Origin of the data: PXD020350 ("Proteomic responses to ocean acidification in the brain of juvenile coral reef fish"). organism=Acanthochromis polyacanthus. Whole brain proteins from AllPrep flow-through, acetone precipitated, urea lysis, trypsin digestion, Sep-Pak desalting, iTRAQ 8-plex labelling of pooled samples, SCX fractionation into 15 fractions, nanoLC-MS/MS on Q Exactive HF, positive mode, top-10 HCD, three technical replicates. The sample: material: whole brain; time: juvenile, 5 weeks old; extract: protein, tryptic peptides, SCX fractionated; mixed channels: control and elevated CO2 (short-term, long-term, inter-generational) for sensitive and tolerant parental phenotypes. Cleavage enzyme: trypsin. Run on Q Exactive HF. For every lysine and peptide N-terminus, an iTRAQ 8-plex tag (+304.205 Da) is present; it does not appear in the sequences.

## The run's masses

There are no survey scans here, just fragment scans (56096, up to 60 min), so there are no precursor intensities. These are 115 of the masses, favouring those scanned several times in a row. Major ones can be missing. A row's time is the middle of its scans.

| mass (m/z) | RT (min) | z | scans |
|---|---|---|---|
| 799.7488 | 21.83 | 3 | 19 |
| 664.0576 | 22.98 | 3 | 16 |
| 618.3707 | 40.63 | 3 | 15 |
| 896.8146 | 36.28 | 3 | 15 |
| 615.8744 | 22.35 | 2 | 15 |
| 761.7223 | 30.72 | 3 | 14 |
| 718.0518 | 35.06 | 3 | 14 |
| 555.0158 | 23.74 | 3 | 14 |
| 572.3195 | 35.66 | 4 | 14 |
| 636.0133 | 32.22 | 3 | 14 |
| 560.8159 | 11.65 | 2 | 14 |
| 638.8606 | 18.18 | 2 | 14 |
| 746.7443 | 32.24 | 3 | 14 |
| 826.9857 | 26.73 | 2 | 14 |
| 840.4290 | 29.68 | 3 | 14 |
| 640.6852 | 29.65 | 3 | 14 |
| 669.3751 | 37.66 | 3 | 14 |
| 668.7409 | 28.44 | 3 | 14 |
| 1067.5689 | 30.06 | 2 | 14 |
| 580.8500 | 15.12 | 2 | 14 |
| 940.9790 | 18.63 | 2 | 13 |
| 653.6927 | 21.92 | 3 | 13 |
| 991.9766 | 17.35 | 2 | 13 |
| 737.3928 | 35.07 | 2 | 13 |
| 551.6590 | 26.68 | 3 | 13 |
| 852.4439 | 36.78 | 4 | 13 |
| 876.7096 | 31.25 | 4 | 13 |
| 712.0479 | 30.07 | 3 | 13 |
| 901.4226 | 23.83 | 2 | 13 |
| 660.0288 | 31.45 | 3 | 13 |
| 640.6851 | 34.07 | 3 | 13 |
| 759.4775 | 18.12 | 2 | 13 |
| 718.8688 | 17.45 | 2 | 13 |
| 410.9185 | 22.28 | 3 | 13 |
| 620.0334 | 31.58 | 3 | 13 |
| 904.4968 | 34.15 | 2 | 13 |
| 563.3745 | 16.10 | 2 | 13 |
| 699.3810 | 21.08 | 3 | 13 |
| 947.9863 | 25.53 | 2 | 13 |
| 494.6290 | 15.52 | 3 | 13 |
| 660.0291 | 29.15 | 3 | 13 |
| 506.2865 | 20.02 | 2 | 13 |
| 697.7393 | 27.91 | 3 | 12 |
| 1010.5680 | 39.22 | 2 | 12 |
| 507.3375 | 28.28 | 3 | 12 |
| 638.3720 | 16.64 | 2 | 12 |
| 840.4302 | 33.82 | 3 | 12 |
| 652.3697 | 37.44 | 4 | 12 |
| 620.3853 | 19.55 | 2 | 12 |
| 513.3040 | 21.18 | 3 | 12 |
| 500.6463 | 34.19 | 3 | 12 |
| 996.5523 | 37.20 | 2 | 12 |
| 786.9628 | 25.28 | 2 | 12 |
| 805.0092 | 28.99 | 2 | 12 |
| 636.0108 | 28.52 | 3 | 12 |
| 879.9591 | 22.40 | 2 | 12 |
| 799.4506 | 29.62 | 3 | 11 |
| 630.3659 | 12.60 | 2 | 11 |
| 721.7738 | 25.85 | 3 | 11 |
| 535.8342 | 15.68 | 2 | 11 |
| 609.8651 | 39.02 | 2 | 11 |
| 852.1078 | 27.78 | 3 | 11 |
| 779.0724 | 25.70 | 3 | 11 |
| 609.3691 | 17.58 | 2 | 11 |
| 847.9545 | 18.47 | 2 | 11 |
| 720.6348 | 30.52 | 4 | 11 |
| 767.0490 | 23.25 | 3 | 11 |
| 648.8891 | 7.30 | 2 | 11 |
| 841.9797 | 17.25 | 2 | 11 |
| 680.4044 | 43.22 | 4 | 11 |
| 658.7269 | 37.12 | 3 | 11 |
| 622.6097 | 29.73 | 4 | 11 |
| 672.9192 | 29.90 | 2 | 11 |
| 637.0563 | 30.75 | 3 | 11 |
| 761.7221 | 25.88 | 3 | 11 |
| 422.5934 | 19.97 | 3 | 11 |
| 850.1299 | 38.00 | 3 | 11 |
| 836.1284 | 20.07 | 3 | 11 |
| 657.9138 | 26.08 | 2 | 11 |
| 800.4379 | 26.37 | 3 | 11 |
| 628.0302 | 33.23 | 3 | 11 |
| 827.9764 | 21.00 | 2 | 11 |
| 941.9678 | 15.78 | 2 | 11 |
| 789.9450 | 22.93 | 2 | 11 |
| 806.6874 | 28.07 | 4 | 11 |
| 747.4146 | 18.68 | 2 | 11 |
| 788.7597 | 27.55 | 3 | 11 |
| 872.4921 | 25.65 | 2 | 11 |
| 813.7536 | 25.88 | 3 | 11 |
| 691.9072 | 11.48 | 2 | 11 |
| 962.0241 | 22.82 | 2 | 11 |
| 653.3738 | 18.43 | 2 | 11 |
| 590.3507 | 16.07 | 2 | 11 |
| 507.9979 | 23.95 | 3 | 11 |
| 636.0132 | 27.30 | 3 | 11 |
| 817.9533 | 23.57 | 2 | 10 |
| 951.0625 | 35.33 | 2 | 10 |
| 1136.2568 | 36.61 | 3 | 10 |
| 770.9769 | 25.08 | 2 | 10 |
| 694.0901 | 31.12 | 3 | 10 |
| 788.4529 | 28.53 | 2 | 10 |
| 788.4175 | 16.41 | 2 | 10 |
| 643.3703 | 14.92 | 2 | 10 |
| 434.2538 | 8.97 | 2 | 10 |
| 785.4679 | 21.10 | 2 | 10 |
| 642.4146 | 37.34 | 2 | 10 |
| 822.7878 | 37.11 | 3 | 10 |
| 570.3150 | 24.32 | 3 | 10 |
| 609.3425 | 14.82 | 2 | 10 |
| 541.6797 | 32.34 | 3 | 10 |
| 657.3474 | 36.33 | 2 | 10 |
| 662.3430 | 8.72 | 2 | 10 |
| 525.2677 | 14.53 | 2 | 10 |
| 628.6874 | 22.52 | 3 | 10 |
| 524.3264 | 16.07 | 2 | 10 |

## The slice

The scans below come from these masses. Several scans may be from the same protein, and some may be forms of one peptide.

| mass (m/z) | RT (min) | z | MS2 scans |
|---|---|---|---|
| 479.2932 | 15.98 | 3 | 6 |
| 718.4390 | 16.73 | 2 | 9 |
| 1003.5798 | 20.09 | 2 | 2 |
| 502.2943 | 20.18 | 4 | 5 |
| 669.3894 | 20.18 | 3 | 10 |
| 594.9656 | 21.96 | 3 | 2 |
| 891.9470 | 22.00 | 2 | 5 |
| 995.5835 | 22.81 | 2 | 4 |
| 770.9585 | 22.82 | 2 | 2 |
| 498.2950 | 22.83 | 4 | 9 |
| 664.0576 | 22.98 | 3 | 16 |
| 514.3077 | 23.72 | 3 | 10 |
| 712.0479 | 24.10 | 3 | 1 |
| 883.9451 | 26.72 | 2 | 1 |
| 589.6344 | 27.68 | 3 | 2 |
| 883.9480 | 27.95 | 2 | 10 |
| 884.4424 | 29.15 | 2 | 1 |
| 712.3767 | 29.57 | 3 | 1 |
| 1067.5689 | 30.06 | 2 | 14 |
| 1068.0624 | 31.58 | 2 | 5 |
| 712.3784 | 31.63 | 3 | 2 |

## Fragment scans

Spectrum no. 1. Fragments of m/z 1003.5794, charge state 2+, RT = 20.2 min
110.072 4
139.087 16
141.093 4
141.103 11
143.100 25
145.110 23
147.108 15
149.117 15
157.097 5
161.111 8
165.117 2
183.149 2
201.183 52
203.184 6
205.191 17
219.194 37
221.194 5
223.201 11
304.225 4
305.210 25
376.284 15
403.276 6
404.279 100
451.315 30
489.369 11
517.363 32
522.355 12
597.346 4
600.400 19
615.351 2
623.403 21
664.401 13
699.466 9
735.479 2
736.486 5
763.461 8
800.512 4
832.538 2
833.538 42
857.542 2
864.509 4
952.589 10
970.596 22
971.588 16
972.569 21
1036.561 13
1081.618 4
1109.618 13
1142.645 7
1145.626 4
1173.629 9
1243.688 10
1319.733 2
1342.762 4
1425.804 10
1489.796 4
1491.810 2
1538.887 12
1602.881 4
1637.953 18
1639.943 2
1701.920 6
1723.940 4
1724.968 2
Peak labels: 451.315 (y1 +K); 522.355 (y2 +A); 623.403 (y3 +T); 736.486 (y4 +I); 833.538 (y5 +P); 970.596 (y6 +H); 1142.645 (y8 +GD); 1243.688 (y9 +T); 1342.762 (y10 +V); 1489.796 (y11 +M[Oxidation]); 1602.881 (y12 +I); 404.279 (b1 +V); 517.363 (b2 +I); 664.401 (b3 +M[Oxidation]); 763.461 (b4 +V); 864.509 (b5 +T); 1036.561 (b7 +GD); 1173.629 (b8 +H); 952.589 (y6-H2O); 1425.804 (y11-CH4SO); 1538.887 (y12-CH4SO); 600.400 (b3-CH4SO); 699.466 (b4-CH4SO); 800.512 (b5-CH4SO); 857.542 (b6-CH4SO); 972.569 (b7-CH4SO); 1109.618 (b8-CH4SO); 376.284 (a1); 489.369 (a2); 1145.626 (a8); 110.072 (Imm-H); 305.210 (intact tag)
Suggested sequence: VIM[Oxidation]VTGDHPITAK
Probability correct: 99%

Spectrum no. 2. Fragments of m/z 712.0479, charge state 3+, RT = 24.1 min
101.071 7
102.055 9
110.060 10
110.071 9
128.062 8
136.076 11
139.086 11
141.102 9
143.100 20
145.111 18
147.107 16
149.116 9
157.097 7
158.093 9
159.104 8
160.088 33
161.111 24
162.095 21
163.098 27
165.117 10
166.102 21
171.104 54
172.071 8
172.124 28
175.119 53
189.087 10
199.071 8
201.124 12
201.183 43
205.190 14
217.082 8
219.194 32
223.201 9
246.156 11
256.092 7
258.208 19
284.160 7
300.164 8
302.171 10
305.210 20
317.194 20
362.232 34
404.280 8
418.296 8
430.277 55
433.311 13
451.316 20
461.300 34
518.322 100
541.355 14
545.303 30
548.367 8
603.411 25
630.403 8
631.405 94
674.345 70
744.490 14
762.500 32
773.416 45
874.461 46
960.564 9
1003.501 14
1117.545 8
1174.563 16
Peak labels: 175.119 (y1 +R); 246.156 (y2 +A); 317.194 (y3 +A); 430.277 (y4 +I); 545.303 (y5 +D); 674.345 (y6 +E); 773.416 (y7 +V); 874.461 (y8 +T); 1003.501 (y9 +E); 1117.545 (y10 +N); 1174.563 (y11 +G); 362.232 (b1 +G); 461.300 (b2 +V); 518.322 (b3 +G); 631.405 (b4 +I); 744.490 (b5 +I); 960.564 (b7 +SE); 158.093 (y1-NH3); 300.164 (y3-NH3); 433.311 (a2); 603.411 (a4); 157.097 (internal VG); 172.071 (internal GN); 189.087 (internal SE-CO); 199.071 (internal SE-H2O); 201.124 (internal IS); 217.082 (internal SE); 102.055 (Imm-E); 305.210 (intact tag)
Suggested sequence: GVGIISEGNETVEDIAAR
Probability correct: 99%

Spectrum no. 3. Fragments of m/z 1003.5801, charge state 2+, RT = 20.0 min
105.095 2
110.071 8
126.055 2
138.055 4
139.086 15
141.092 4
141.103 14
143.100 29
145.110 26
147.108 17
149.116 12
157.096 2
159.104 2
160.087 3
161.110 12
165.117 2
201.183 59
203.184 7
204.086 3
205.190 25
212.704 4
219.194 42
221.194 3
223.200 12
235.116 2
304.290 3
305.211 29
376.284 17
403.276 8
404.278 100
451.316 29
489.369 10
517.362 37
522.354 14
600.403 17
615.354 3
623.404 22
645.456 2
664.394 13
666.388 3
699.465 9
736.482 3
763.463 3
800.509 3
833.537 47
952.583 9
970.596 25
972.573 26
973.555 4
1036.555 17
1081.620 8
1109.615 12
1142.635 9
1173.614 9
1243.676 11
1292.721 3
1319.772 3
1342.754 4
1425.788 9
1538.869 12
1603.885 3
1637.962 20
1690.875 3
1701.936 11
Same precursor as scan 1 and at about the same time. Shared peaks include that scan's y2, y3, y4, y5, y6, y8, y9 and y10.
Peak labels: 451.316 (y1 +K); 522.354 (y2 +A); 623.404 (y3 +T); 736.482 (y4 +I); 833.537 (y5 +P); 970.596 (y6 +H); 1142.635 (y8 +GD); 1243.676 (y9 +T); 1342.754 (y10 +V); 404.278 (b1 +V); 517.362 (b2 +I); 664.394 (b3 +M[Oxidation]); 763.463 (b4 +V); 1036.555 (b7 +TGD); 1173.614 (b8 +H); 952.583 (y6-H2O); 1425.788 (y11-CH4SO); 1538.869 (y12-CH4SO); 699.465 (b4-CH4SO); 800.509 (b5-CH4SO); 1109.615 (b8-CH4SO); 376.284 (a1); 489.369 (a2); 235.116 (internal HP); 110.071 (Imm-H); 305.211 (intact tag)
Suggested sequence: VIM[Oxidation]VTGDHPITAK
Probability correct: 99%

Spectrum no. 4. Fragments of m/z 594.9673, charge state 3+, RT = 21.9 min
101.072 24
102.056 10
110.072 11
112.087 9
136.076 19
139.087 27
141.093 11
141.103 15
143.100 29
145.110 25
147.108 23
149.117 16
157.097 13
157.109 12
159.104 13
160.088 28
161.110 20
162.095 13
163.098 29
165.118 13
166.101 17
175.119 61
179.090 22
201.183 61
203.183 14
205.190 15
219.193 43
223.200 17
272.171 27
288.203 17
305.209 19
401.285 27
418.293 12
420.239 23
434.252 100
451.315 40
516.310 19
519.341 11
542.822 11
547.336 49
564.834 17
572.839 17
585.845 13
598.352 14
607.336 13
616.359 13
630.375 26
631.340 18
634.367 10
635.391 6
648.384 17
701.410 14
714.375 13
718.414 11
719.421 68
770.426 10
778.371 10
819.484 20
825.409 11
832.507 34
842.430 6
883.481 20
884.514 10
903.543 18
Peak labels: 175.119 (y1 +R); 288.203 (y2 +L); 401.285 (y3 +I); 516.310 (y4 +D); 631.340 (y5 +D); 778.371 (y6 +M[Oxidation]); 434.252 (b1 +E); 547.336 (b2 +L); 634.367 (b3 +S); 157.109 (y1-H2O); 714.375 (y6-CH4SO); 842.430 (y7-CH4SO); 616.359 (b3-H2O); 519.341 (a2); 101.072 (Imm-Q); 102.056 (Imm-E); 112.087 (Imm-R-NH3); 305.209 (intact tag)
Suggested sequence: ELSQDQM[Oxidation]DDILR
Probability correct: 99%

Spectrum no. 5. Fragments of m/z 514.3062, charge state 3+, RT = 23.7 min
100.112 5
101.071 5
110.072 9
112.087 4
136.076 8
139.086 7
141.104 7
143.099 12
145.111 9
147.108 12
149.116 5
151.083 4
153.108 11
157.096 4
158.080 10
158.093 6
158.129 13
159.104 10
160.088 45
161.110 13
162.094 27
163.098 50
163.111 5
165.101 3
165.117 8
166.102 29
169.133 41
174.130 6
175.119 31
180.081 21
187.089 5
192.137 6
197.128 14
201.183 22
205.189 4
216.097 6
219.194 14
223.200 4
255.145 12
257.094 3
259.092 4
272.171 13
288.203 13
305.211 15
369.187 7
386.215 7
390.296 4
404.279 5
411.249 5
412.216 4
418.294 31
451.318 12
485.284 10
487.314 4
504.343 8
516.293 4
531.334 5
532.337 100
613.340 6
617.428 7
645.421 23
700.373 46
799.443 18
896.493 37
Peak labels: 175.119 (y1 +R); 272.171 (y2 +P); 386.215 (y3 +N); 485.284 (y4 +V); 613.340 (y5 +Q); 700.373 (y6 +S); 799.443 (y7 +V); 896.493 (y8 +P); 418.294 (b1 +L); 532.337 (b2 +N); 645.421 (b3 +I); 158.093 (y1-NH3); 255.145 (y2-NH3); 369.187 (y3-NH3); 390.296 (a1); 504.343 (a2); 617.428 (a3); 169.133 (internal PV-CO); 197.128 (internal PV); 216.097 (internal SQ); 412.216 (internal PVSQ); 101.071 (Imm-Q); 112.087 (Imm-R-NH3); 305.211 (intact tag)
Suggested sequence: LNIPVSQVNPR
Probability correct: 99%

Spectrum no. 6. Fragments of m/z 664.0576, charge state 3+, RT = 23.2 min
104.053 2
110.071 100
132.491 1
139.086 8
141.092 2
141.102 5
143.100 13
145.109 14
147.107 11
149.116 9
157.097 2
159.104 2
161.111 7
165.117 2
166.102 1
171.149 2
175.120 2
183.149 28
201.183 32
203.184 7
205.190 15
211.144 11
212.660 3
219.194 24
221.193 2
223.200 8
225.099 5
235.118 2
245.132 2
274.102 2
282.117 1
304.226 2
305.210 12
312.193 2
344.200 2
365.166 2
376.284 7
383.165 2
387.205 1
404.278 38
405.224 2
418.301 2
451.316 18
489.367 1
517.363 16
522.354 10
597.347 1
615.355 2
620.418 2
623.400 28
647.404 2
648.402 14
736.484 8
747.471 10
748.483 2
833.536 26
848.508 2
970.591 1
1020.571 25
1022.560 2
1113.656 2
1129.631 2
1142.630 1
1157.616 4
Relative to scan 1, the neutral mass is about 15.99 Da lighter. The peaks in common include scan 1's b2, y1, y2, y3, y4, y5, y6 and y8. Shifted by that mass: that scan's b3 to 648.402, b4 to 747.471, b5 to 848.508, b7 to 1020.571, b8 to 1157.616.
Peak labels: 451.316 (y1 +K); 522.354 (y2 +A); 623.400 (y3 +T); 736.484 (y4 +I); 833.536 (y5 +P); 970.591 (y6 +H); 1142.630 (y8 +GD); 404.278 (b1 +V); 517.363 (b2 +I); 648.402 (b3 +M); 747.471 (b4 +V); 848.508 (b5 +T); 1020.571 (b7 +GD); 1157.616 (b8 +H); 376.284 (a1); 489.367 (a2); 1129.631 (a8); 183.149 (internal PI-CO); 211.144 (internal PI); 235.118 (internal HP); 245.132 (internal IM); 274.102 (internal TGD); 312.193 (internal PIT); 344.200 (internal IMV); 104.053 (Imm-M); 110.071 (Imm-H); 305.210 (intact tag)
Suggested sequence: VIMVTGDHPITAK
Probability correct: 99%

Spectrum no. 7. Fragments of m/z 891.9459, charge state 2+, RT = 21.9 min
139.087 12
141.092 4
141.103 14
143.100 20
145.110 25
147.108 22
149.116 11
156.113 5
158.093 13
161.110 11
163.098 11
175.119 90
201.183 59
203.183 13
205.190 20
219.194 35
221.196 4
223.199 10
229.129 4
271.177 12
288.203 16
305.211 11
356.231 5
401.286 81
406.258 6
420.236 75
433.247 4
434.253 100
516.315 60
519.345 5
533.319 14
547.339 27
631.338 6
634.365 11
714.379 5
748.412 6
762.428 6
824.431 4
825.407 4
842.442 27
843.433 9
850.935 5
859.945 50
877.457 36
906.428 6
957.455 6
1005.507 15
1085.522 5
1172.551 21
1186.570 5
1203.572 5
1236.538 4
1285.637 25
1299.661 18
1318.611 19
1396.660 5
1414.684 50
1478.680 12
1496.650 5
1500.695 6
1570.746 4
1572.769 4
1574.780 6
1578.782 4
The same neutral mass as scan 4, at another charge and at about the same time. Shared peaks include scan 4's b1, b2, b3, y1, y2, y3, y4 and y5.
Peak labels: 175.119 (y1 +R); 288.203 (y2 +L); 401.286 (y3 +I); 516.315 (y4 +D); 631.338 (y5 +D); 906.428 (y7 +QM[Oxidation]); 1236.538 (y10 +SQD); 434.253 (b1 +E); 547.339 (b2 +L); 634.365 (b3 +S); 762.428 (b4 +Q); 877.457 (b5 +D); 1005.507 (b6 +Q); 158.093 (y1-NH3); 271.177 (y2-NH3); 714.379 (y6-CH4SO); 957.455 (y8-CH4SO); 1085.522 (y9-CH4SO); 1172.551 (y10-CH4SO); 1285.637 (y11-CH4SO); 1203.572 (b8-CH4SO); 1318.611 (b9-CH4SO); 1478.680 (b10-NH3); 406.258 (a1); 519.345 (a2); 859.945 (prec-CH4SO^2); 305.211 (intact tag)
Suggested sequence: ELSQDQM[Oxidation]DDILR
Probability correct: 99%

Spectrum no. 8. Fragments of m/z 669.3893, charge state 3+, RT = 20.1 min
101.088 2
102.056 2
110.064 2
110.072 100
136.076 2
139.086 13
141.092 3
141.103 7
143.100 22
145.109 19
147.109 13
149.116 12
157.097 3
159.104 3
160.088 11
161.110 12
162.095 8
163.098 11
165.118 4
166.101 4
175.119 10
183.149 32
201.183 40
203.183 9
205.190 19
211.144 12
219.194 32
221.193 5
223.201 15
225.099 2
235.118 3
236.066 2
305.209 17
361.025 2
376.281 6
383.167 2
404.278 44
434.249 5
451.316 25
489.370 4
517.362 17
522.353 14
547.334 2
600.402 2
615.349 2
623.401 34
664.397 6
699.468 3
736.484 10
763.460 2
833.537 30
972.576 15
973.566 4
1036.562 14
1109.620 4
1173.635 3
Same neutral mass as scan 3, in a different charge state and at about the same time. The peaks in common include scan 3's b3, b4, b7, y1, y2, y3, y4 and y5.
Peak labels: 451.316 (y1 +K); 522.353 (y2 +A); 623.401 (y3 +T); 736.484 (y4 +I); 833.537 (y5 +P); 404.278 (b1 +V); 517.362 (b2 +I); 664.397 (b3 +M[Oxidation]); 763.460 (b4 +V); 1036.562 (b7 +TGD); 600.402 (b3-CH4SO); 699.468 (b4-CH4SO); 1109.620 (b8-CH4SO); 376.281 (a1); 489.370 (a2); 183.149 (internal PI-CO); 211.144 (internal PI); 235.118 (internal HP); 110.072 (Imm-H); 305.209 (intact tag)
Suggested sequence: VIM[Oxidation]VTGDHPITAK
Probability correct: 99%

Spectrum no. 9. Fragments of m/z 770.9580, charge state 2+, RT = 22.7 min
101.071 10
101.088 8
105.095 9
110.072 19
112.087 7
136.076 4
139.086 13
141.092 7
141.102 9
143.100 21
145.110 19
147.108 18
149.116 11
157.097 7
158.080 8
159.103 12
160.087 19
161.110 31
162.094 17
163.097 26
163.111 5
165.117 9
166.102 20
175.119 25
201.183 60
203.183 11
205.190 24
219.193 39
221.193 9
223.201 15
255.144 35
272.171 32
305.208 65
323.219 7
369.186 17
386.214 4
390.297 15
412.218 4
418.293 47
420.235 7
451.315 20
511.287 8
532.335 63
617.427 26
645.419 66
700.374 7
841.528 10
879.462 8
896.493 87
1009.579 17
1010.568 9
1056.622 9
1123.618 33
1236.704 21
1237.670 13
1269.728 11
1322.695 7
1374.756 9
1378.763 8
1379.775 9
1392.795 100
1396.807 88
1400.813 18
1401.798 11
Same neutral mass as scan 5, in a different charge state. The peaks in common include that scan's b1, b2, b3, y1, y2, y3, y6 and y8.
Peak labels: 175.119 (y1 +R); 272.171 (y2 +P); 386.214 (y3 +N); 700.374 (y6 +SQV); 896.493 (y8 +PV); 1009.579 (y9 +I); 1123.618 (y10 +N); 418.293 (b1 +L); 532.335 (b2 +N); 645.419 (b3 +I); 1056.622 (b7); 1269.728 (b9 +VN); 255.144 (y2-NH3); 369.186 (y3-NH3); 879.462 (y8-NH3); 390.297 (a1); 617.427 (a3); 412.218 (internal PVSQ); 511.287 (internal PVSQV); 101.071 (Imm-Q); 112.087 (Imm-R-NH3)
Suggested sequence: LNIPVSQVNPR
Probability correct: 99%

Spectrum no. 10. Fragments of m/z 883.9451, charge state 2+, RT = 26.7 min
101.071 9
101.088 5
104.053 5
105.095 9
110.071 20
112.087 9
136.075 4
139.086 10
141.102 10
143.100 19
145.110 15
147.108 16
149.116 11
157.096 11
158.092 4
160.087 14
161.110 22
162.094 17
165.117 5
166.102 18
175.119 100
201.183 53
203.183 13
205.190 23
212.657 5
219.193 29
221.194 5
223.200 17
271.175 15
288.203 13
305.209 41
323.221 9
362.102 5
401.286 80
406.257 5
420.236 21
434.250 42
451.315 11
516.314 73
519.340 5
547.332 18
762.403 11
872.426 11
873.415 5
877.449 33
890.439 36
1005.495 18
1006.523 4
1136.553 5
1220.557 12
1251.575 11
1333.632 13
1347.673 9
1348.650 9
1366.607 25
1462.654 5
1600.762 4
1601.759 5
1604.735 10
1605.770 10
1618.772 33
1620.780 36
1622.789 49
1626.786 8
Compared with scan 7, the neutral mass is about 16.00 Da lighter. Shared peaks include that scan's b1, b2, b5, y1, y2, y3 and y4. Shifted by that mass: that scan's y7 to 890.439, y10 to 1220.557.
Peak labels: 175.119 (y1 +R); 288.203 (y2 +L); 401.286 (y3 +I); 516.314 (y4 +D); 890.439 (y7 +QMD); 1220.557 (y10 +SQD); 1333.632 (y11 +L); 434.250 (b1 +E); 547.332 (b2 +L); 877.449 (b5 +SQD); 1136.553 (b7 +QM); 1251.575 (b8 +D); 1366.607 (b9 +D); 158.092 (y1-NH3); 271.175 (y2-NH3); 872.426 (y7-H2O); 873.415 (y7-NH3); 1462.654 (b10-NH3); 406.257 (a1); 519.340 (a2); 362.102 (internal MDD); 101.071 (Imm-Q); 104.053 (Imm-M); 112.087 (Imm-R-NH3)
Suggested sequence: ELSQDQMDDILR
Probability correct: 99%

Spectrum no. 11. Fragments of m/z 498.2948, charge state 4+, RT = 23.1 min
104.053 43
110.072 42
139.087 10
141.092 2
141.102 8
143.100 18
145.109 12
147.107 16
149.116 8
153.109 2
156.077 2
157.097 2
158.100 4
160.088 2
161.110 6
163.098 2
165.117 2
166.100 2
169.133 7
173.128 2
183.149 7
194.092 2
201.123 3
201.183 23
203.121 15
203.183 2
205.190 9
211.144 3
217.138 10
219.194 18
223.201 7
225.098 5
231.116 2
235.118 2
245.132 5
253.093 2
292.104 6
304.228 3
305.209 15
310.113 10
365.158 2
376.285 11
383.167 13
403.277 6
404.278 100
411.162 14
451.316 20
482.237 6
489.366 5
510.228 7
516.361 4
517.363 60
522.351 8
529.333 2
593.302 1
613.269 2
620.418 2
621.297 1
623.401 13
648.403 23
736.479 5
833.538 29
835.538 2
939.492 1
Same neutral mass as scan 6, in a different charge state and at about the same time. The peaks in common include scan 6's b1, b2, b3, y1, y2, y3, y4 and y5.
Peak labels: 451.316 (y1 +K); 522.351 (y2 +A); 623.401 (y3 +T); 736.479 (y4 +I); 833.538 (y5 +P); 404.278 (b1 +V); 517.363 (b2 +I); 648.403 (b3 +M); 376.285 (a1); 489.366 (a2); 173.128 (internal VT-CO); 183.149 (internal PI-CO); 201.123 (internal VT); 203.121 (internal MV-CO); 211.144 (internal PI); 217.138 (internal IM-CO); 225.098 (internal DH-CO); 231.116 (internal MV); 235.118 (internal HP); 245.132 (internal IM); 253.093 (internal DH); 310.113 (internal GDH); 411.162 (internal TGDH); 104.053 (Imm-M); 110.072 (Imm-H); 305.209 (intact tag)
Suggested sequence: VIMVTGDHPITAK
Probability correct: 99%

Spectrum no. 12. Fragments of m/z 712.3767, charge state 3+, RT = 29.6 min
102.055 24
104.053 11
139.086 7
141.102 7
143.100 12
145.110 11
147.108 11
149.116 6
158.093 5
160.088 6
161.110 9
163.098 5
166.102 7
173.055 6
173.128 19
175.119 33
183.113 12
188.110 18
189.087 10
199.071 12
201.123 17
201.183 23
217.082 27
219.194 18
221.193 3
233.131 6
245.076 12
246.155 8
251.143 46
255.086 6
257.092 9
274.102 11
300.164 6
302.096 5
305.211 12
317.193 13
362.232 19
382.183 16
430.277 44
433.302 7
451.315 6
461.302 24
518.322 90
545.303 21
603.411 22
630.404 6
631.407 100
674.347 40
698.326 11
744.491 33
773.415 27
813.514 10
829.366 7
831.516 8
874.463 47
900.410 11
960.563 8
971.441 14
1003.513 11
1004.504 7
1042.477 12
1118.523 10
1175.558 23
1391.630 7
Compared with scan 2, the neutral mass is about 0.99 Da heavier. Shared peaks include that scan's y2, y3, y4, y5, y6, y7, y8 and y9. Shifted by that mass: scan 2's y10 to 1118.523, y11 to 1175.558.
Peak labels: 175.119 (y1 +R); 246.155 (y2 +A); 317.193 (y3 +A); 430.277 (y4 +I); 545.303 (y5 +D); 674.347 (y6 +E); 773.415 (y7 +V); 874.463 (y8 +T); 1003.513 (y9 +E); 1118.523 (y10 +N[Deamidated]); 1175.558 (y11 +G); 1391.630 (y13 +SE); 362.232 (b1 +G); 461.302 (b2 +V); 518.322 (b3 +G); 631.407 (b4 +I); 744.491 (b5 +I); 831.516 (b6 +S); 960.563 (b7 +E); 158.093 (y1-NH3); 300.164 (y3-NH3); 813.514 (b6-H2O); 433.302 (a2); 603.411 (a4); 173.055 (internal GN[Deamidated]); 173.128 (internal IS-CO); 183.113 (internal IS-H2O); 189.087 (internal SE-CO); 199.071 (internal SE-H2O); 201.123 (internal IS); 217.082 (internal SE); 245.076 (internal N[Deamidated]E); 274.102 (internal SEG); 302.096 (internal EGN[Deamidated]); 102.055 (Imm-E); 305.211 (intact tag)
Suggested sequence: GVGIISEGN[Deamidated]ETVEDIAAR
Probability correct: 95%

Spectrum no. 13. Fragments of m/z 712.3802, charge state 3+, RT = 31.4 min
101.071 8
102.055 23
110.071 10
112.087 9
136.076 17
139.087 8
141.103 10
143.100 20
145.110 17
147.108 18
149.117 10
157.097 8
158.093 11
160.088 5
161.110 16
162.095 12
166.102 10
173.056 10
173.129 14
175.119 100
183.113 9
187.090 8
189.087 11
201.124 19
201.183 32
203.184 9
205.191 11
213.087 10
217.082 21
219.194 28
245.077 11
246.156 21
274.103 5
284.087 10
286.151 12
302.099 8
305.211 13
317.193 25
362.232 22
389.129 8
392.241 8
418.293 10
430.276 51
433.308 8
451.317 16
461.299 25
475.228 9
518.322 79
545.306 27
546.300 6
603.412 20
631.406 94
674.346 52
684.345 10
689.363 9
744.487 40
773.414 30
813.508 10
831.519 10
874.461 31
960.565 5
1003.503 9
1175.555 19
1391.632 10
The same precursor as scan 12, but 2 min later. The peaks in common include that scan's y4, y5, y6, y7, y8, y9, y11 and y13.
Peak labels: 175.119 (y1 +R); 246.156 (y2 +A); 317.193 (y3 +A); 430.276 (y4 +I); 545.306 (y5 +D); 674.346 (y6 +E); 773.414 (y7 +V); 874.461 (y8 +T); 1003.503 (y9 +E); 1175.555 (y11 +GN[Deamidated]); 1391.632 (y13 +SE); 362.232 (b1 +G); 461.299 (b2 +V); 518.322 (b3 +G); 631.406 (b4 +I); 744.487 (b5 +I); 831.519 (b6 +S); 960.565 (b7 +E); 158.093 (y1-NH3); 813.508 (b6-H2O); 433.308 (a2); 603.412 (a4); 157.097 (internal VG); 173.056 (internal GN[Deamidated]); 173.129 (internal IS-CO); 183.113 (internal IS-H2O); 189.087 (internal SE-CO); 201.124 (internal IS); 217.082 (internal SE); 245.077 (internal N[Deamidated]E); 274.103 (internal SEG); 284.087 (internal EGN[Deamidated]-H2O); 302.099 (internal EGN[Deamidated]); 389.129 (internal SEGN[Deamidated]); 102.055 (Imm-E); 112.087 (Imm-R-NH3); 305.211 (intact tag)
Suggested sequence: GVGIISEGN[Deamidated]ETVEDIAAR
Probability correct: 75%
Not ruled out: GVGIISEGNETVEDIAAR with an M+1 precursor (20%)
A deamidated peptide is hard to tell from a heavier isotope of the unmodified one.

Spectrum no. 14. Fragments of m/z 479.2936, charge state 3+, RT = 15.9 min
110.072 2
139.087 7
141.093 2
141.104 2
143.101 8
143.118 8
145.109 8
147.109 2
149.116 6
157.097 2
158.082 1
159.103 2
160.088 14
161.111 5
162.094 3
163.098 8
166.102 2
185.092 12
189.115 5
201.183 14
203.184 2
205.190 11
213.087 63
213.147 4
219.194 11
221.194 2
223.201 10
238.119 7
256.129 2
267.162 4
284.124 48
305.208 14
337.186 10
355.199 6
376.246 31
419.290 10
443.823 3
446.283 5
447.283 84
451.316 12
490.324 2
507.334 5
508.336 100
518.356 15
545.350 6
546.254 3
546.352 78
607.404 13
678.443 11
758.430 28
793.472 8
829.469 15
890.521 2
Peak labels: 451.316 (y1 +K); 508.336 (y2 +G); 607.404 (y3 +V); 678.443 (y4 +A); 793.472 (y5 +D); 890.521 (y6 +P); 376.246 (b1 +A); 447.283 (b2 +A); 546.352 (b3 +V); 758.430 (b5 +PD); 829.469 (b6 +A); 490.324 (y2-H2O); 419.290 (a2); 518.356 (a3); 157.097 (internal VG); 185.092 (internal PD-CO); 213.087 (internal PD); 284.124 (internal PDA)
Suggested sequence: AAVPDAVGK
Probability correct: 99%

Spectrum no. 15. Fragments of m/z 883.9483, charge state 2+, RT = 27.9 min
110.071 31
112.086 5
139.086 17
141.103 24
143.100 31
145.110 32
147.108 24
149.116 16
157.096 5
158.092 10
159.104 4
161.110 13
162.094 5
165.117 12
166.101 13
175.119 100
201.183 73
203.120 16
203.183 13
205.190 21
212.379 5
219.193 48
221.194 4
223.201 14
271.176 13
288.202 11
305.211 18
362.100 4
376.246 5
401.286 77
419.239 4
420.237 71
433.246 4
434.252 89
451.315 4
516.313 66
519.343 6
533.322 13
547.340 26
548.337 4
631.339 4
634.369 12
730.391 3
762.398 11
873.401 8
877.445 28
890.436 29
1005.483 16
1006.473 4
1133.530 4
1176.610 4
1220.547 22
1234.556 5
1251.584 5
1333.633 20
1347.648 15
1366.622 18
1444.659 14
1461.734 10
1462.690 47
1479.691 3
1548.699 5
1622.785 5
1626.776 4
Same precursor as scan 10. The peaks in common include that scan's b9, y1, y2, y3, y4, y7, y10 and y11.
Peak labels: 175.119 (y1 +R); 288.202 (y2 +L); 401.286 (y3 +I); 516.313 (y4 +D); 631.339 (y5 +D); 890.436 (y7 +QM); 1005.483 (y8 +D); 1133.530 (y9 +Q); 1220.547 (y10 +S); 1333.633 (y11 +L); 434.252 (b1 +E); 547.340 (b2 +L); 634.369 (b3 +S); 877.445 (b5 +QD); 1251.584 (b8 +QMD); 1366.622 (b9 +D); 1479.691 (b10 +I); 158.092 (y1-NH3); 271.176 (y2-NH3); 873.401 (y7-NH3); 1234.556 (b8-NH3); 1462.690 (b10-NH3); 519.343 (a2); 362.100 (internal MDD); 112.086 (Imm-R-NH3); 305.211 (intact tag)
Suggested sequence: ELSQDQMDDILR
Probability correct: 99%

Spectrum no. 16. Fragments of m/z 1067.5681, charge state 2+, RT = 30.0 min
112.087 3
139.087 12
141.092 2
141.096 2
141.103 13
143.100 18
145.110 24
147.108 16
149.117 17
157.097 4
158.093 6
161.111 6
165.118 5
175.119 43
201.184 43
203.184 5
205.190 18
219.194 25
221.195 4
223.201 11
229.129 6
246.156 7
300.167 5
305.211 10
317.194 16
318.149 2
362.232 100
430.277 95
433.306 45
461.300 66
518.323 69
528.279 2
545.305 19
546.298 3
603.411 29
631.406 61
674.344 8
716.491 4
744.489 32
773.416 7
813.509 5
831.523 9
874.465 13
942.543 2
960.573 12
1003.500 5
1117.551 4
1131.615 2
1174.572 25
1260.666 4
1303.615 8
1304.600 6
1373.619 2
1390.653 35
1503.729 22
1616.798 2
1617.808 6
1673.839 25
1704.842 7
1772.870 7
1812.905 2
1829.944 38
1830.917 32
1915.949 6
The same neutral mass as scan 2, at another charge, but 6 min later. Shared peaks include scan 2's y4, y5, y6, y7, y8, y9, y10 and y11.
Peak labels: 175.119 (y1 +R); 246.156 (y2 +A); 317.194 (y3 +A); 430.277 (y4 +I); 545.305 (y5 +D); 674.344 (y6 +E); 773.416 (y7 +V); 874.465 (y8 +T); 1003.500 (y9 +E); 1117.551 (y10 +N); 1174.572 (y11 +G); 1303.615 (y12 +E); 1390.653 (y13 +S); 1503.729 (y14 +I); 1616.798 (y15 +I); 1673.839 (y16 +G); 362.232 (b1 +G); 461.300 (b2 +V); 518.323 (b3 +G); 631.406 (b4 +I); 744.489 (b5 +I); 831.523 (b6 +S); 960.573 (b7 +E); 1131.615 (b9 +GN); 1260.666 (b10 +E); 1704.842 (b14); 158.093 (y1-NH3); 229.129 (y2-NH3); 300.167 (y3-NH3); 528.279 (y5-NH3); 1373.619 (y13-NH3); 813.509 (b6-H2O); 942.543 (b7-H2O); 433.306 (a2); 603.411 (a4); 157.097 (internal VG); 112.087 (Imm-R-NH3); 305.211 (intact tag)
Suggested sequence: GVGIISEGNETVEDIAAR
Probability correct: 99%

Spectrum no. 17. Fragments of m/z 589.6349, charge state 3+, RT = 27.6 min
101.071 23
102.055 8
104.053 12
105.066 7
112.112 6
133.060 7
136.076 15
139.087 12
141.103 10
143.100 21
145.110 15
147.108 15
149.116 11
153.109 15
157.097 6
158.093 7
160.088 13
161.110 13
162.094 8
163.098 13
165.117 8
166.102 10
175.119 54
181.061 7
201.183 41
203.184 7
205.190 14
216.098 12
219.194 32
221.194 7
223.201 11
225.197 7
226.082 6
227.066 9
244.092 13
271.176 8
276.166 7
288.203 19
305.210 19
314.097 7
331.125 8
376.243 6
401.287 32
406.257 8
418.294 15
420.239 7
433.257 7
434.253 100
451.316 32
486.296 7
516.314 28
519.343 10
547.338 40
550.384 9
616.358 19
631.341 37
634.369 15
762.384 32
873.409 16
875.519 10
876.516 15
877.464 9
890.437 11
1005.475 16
The same neutral mass as scan 15, at another charge and at about the same time. Shared peaks include scan 15's b5, y1, y2, y3, y4, y5, y7 and y8.
Peak labels: 175.119 (y1 +R); 288.203 (y2 +L); 401.287 (y3 +I); 516.314 (y4 +D); 631.341 (y5 +D); 762.384 (y6 +M); 890.437 (y7 +Q); 1005.475 (y8 +D); 434.253 (b1 +E); 547.338 (b2 +L); 634.369 (b3 +S); 877.464 (b5 +QD); 158.093 (y1-NH3); 271.176 (y2-NH3); 873.409 (y7-NH3); 616.358 (b3-H2O); 406.257 (a1); 519.343 (a2); 216.098 (internal SQ); 244.092 (internal QD); 331.125 (internal SQD); 101.071 (Imm-Q); 102.055 (Imm-E); 104.053 (Imm-M); 305.210 (intact tag)
Suggested sequence: ELSQDQMDDILR
Probability correct: 99%

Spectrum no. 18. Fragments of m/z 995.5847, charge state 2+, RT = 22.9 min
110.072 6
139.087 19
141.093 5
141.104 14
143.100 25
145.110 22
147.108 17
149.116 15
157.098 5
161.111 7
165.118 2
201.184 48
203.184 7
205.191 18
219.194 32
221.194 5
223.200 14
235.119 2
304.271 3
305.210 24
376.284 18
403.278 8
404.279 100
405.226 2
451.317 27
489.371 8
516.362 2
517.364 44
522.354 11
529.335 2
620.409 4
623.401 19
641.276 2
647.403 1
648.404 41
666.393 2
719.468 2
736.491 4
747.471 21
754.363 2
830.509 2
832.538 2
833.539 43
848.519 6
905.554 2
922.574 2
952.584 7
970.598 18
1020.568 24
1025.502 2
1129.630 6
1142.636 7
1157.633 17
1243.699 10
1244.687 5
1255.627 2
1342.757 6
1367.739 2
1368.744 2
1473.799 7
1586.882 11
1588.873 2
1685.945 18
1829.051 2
Same neutral mass as scan 6, at another charge and at about the same time. The peaks in common include scan 6's b8, y1, y2, y3, y4, y5, y6 and y8.
Peak labels: 451.317 (y1 +K); 522.354 (y2 +A); 623.401 (y3 +T); 736.491 (y4 +I); 833.539 (y5 +P); 970.598 (y6 +H); 1142.636 (y8 +GD); 1243.699 (y9 +T); 1342.757 (y10 +V); 1473.799 (y11 +M); 1586.882 (y12 +I); 404.279 (b1 +V); 517.364 (b2 +I); 648.404 (b3 +M); 747.471 (b4 +V); 848.519 (b5 +T); 1020.568 (b7 +GD); 1157.633 (b8 +H); 952.584 (y6-H2O); 830.509 (b5-H2O); 376.284 (a1); 489.371 (a2); 620.409 (a3); 1129.630 (a8); 235.119 (internal HP); 110.072 (Imm-H); 305.210 (intact tag)
Suggested sequence: VIMVTGDHPITAK
Probability correct: 99%

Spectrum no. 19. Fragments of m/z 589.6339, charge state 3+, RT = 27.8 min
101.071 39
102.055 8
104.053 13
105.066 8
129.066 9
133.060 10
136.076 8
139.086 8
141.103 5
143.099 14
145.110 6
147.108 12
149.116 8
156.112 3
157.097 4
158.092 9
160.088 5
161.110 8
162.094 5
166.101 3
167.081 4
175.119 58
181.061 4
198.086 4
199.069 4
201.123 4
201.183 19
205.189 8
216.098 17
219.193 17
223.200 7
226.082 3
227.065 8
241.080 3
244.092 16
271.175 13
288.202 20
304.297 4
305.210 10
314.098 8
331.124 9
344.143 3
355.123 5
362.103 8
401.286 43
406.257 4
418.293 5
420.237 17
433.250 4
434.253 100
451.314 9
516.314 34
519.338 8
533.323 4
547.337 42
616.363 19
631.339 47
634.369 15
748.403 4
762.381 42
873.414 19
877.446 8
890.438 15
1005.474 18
Same neutral mass as scan 15, in a different charge state and at about the same time. Shared peaks include scan 15's b5, y1, y2, y3, y4, y5, y7 and y8.
Peak labels: 175.119 (y1 +R); 288.202 (y2 +L); 401.286 (y3 +I); 516.314 (y4 +D); 631.339 (y5 +D); 762.381 (y6 +M); 890.438 (y7 +Q); 1005.474 (y8 +D); 434.253 (b1 +E); 547.337 (b2 +L); 634.369 (b3 +S); 877.446 (b5 +QD); 158.092 (y1-NH3); 271.175 (y2-NH3); 873.414 (y7-NH3); 616.363 (b3-H2O); 406.257 (a1); 519.338 (a2); 198.086 (internal SQ-H2O); 201.123 (internal LS); 216.098 (internal SQ); 244.092 (internal QD); 331.124 (internal SQD); 344.143 (internal DDI); 362.103 (internal MDD); 101.071 (Imm-Q); 102.055 (Imm-E); 104.053 (Imm-M); 305.210 (intact tag)
Suggested sequence: ELSQDQMDDILR
Probability correct: 99%

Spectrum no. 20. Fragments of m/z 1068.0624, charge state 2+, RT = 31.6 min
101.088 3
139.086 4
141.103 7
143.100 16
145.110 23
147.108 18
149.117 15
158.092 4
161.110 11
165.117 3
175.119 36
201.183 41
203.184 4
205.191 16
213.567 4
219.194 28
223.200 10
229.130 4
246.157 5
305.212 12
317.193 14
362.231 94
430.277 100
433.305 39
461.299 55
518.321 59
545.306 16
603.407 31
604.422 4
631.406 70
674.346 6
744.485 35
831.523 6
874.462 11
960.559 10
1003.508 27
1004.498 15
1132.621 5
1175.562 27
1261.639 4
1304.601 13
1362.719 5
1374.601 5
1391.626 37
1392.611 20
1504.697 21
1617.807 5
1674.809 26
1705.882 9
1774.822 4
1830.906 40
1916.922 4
The same neutral mass as scan 12, in a different charge state, but 2 min later. The peaks in common include that scan's y3, y4, y5, y6, y8, y9, y11 and y13.
Peak labels: 175.119 (y1 +R); 246.157 (y2 +A); 317.193 (y3 +A); 430.277 (y4 +I); 545.306 (y5 +D); 674.346 (y6 +E); 874.462 (y8 +TV); 1003.508 (y9 +E); 1175.562 (y11 +GN[Deamidated]); 1304.601 (y12 +E); 1391.626 (y13 +S); 1504.697 (y14 +I); 1617.807 (y15 +I); 1674.809 (y16 +G); 362.231 (b1 +G); 461.299 (b2 +V); 518.321 (b3 +G); 631.406 (b4 +I); 744.485 (b5 +I); 831.523 (b6 +S); 960.559 (b7 +E); 1132.621 (b9 +GN[Deamidated]); 1261.639 (b10 +E); 1362.719 (b11 +T); 158.092 (y1-NH3); 229.130 (y2-NH3); 1374.601 (y13-NH3); 433.305 (a2); 305.212 (intact tag)
Suggested sequence: GVGIISEGN[Deamidated]ETVEDIAAR
Probability correct: 98%

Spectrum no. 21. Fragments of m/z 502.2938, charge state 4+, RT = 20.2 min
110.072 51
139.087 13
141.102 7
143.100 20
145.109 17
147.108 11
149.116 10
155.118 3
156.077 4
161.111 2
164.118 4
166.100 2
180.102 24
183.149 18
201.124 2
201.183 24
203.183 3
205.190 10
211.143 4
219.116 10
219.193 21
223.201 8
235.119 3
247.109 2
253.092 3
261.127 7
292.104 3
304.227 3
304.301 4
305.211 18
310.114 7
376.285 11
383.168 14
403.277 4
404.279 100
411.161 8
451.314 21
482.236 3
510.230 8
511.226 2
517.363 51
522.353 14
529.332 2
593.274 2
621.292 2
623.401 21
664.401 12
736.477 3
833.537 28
The same neutral mass as scan 8, at another charge and at about the same time. Shared peaks include scan 8's b1, b2, b3, y1, y2, y3, y4 and y5.
Peak labels: 451.314 (y1 +K); 522.353 (y2 +A); 623.401 (y3 +T); 736.477 (y4 +I); 833.537 (y5 +P); 404.279 (b1 +V); 517.363 (b2 +I); 664.401 (b3 +M[Oxidation]); 376.285 (a1); 183.149 (internal PI-CO); 201.124 (internal VT); 211.143 (internal PI); 219.116 (internal M[Oxidation]V-CO); 235.119 (internal HP); 247.109 (internal M[Oxidation]V); 253.092 (internal DH); 261.127 (internal IM[Oxidation]); 310.114 (internal GDH); 411.161 (internal TGDH); 110.072 (Imm-H); 305.211 (intact tag)
Suggested sequence: VIM[Oxidation]VTGDHPITAK
Probability correct: 99%

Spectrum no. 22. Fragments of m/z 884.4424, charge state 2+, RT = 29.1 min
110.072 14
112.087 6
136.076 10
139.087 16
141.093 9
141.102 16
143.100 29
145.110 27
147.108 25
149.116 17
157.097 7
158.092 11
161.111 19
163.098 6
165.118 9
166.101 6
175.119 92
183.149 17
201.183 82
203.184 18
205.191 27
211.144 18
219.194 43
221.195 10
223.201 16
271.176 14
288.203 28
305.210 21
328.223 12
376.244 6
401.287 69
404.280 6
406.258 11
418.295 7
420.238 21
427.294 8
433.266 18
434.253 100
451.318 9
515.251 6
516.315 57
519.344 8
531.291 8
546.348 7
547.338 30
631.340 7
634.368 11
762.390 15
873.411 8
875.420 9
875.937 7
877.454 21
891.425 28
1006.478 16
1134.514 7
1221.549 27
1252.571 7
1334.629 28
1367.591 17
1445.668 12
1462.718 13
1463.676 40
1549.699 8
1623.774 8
Relative to scan 17, the neutral mass is about 0.99 Da heavier. The peaks in common include scan 17's b3, b5, y1, y2, y3, y4, y5 and y6. Shifted by that mass: scan 17's y7 to 891.425.
Peak labels: 175.119 (y1 +R); 288.203 (y2 +L); 401.287 (y3 +I); 516.315 (y4 +D); 631.340 (y5 +D); 762.390 (y6 +M); 891.425 (y7 +Q[Deamidated]); 1134.514 (y9 +QD); 1221.549 (y10 +S); 1334.629 (y11 +L); 434.253 (b1 +E); 547.338 (b2 +L); 634.368 (b3 +S); 877.454 (b5 +QD); 1252.571 (b8 +Q[Deamidated]MD); 1367.591 (b9 +D); 158.092 (y1-NH3); 271.176 (y2-NH3); 873.411 (y7-H2O); 406.258 (a1); 519.344 (a2); 875.937 (prec-NH3^2); 112.087 (Imm-R-NH3); 305.210 (intact tag)
Suggested sequence: ELSQDQ[Deamidated]MDDILR
Probability correct: 99%

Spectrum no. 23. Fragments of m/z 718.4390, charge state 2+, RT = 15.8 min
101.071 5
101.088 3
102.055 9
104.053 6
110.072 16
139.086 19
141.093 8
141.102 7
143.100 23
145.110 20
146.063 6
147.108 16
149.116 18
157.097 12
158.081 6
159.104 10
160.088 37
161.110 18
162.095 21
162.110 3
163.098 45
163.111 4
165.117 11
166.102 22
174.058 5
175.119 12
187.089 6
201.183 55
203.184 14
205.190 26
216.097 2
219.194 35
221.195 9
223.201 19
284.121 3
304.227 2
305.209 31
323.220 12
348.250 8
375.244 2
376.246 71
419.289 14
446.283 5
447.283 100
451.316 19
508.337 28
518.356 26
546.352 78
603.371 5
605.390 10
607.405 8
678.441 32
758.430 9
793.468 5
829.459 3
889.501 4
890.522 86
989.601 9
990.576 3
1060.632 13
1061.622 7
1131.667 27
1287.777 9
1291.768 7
The same neutral mass as scan 14, at another charge and at about the same time. Recurring here: scan 14's b5, b6, y1, y2, y3, y4, y5 and y6.
Peak labels: 451.316 (y1 +K); 508.337 (y2 +G); 607.405 (y3 +V); 678.441 (y4 +A); 793.468 (y5 +D); 890.522 (y6 +P); 1060.632 (y8 +AV); 376.246 (b1 +A); 447.283 (b2 +A); 546.352 (b3 +V); 758.430 (b5 +PD); 829.459 (b6 +A); 348.250 (a1); 419.289 (a2); 518.356 (a3); 157.097 (internal VG); 284.121 (internal PDA); 305.209 (intact tag)
Suggested sequence: AAVPDAVGK
Probability correct: 99%

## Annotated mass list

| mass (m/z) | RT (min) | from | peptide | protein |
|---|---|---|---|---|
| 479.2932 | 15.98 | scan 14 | AAVPDAVGK | Sodium/potassium-transporting ATPase subunit alpha (A0A3Q1G984) |
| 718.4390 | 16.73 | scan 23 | AAVPDAVGK | Sodium/potassium-transporting ATPase subunit alpha (A0A3Q1G984) |
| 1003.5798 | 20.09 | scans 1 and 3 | VIM[Oxidation]VTGDHPITAK | Sodium/potassium-transporting ATPase subunit alpha (A0A3Q1G984) |
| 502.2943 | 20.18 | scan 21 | VIM[Oxidation]VTGDHPITAK | Sodium/potassium-transporting ATPase subunit alpha (A0A3Q1G984) |
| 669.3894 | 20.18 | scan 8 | VIM[Oxidation]VTGDHPITAK | Sodium/potassium-transporting ATPase subunit alpha (A0A3Q1G984) |
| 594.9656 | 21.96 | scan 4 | ELSQDQM[Oxidation]DDILR | Sodium/potassium-transporting ATPase subunit alpha (A0A3Q1G984) |
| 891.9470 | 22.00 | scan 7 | ELSQDQM[Oxidation]DDILR | Sodium/potassium-transporting ATPase subunit alpha (A0A3Q1G984) |
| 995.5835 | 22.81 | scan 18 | VIMVTGDHPITAK | Sodium/potassium-transporting ATPase subunit alpha (A0A3Q1G984) |
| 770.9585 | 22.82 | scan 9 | LNIPVSQVNPR | Sodium/potassium-transporting ATPase subunit alpha (A0A3Q1G984) |
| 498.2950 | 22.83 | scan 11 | VIMVTGDHPITAK | Sodium/potassium-transporting ATPase subunit alpha (A0A3Q1G984) |
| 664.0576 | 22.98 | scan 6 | VIMVTGDHPITAK | Sodium/potassium-transporting ATPase subunit alpha (A0A3Q1G984) |
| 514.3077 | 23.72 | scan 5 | LNIPVSQVNPR | Sodium/potassium-transporting ATPase subunit alpha (A0A3Q1G984) |
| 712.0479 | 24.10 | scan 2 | GVGIISEGNETVEDIAAR | Sodium/potassium-transporting ATPase subunit alpha (A0A3Q1G984) |
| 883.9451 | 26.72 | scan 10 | ELSQDQMDDILR | Sodium/potassium-transporting ATPase subunit alpha (A0A3Q1G984) |
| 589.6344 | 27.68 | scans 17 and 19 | ELSQDQMDDILR | Sodium/potassium-transporting ATPase subunit alpha (A0A3Q1G984) |
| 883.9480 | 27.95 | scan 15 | ELSQDQMDDILR | Sodium/potassium-transporting ATPase subunit alpha (A0A3Q1G984) |
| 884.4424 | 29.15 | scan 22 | ELSQDQ[Deamidated]MDDILR | Sodium/potassium-transporting ATPase subunit alpha (A0A3Q1G984) |
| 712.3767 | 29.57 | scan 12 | GVGIISEGN[Deamidated]ETVEDIAAR | Sodium/potassium-transporting ATPase subunit alpha (A0A3Q1G984) |
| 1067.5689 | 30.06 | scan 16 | GVGIISEGNETVEDIAAR | Sodium/potassium-transporting ATPase subunit alpha (A0A3Q1G984) |
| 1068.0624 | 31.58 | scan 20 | GVGIISEGN[Deamidated]ETVEDIAAR | Sodium/potassium-transporting ATPase subunit alpha (A0A3Q1G984) |
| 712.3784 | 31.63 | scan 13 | GVGIISEGN[Deamidated]ETVEDIAAR (uncertain) | Sodium/potassium-transporting ATPase subunit alpha (A0A3Q1G984) |

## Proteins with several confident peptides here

- Scans 1, 2, 3, 4, 5, 6, 7, 8, 9, 10, 11, 12, 13, 14, 15, 16, 17, 18, 19, 20, 21, 22 and 23: 5 peptides of Sodium/potassium-transporting ATPase subunit alpha (A0A3Q1G984). These scans cover residues 584-592, 600-612, 617-645 and 659-670 of its 1010 residues.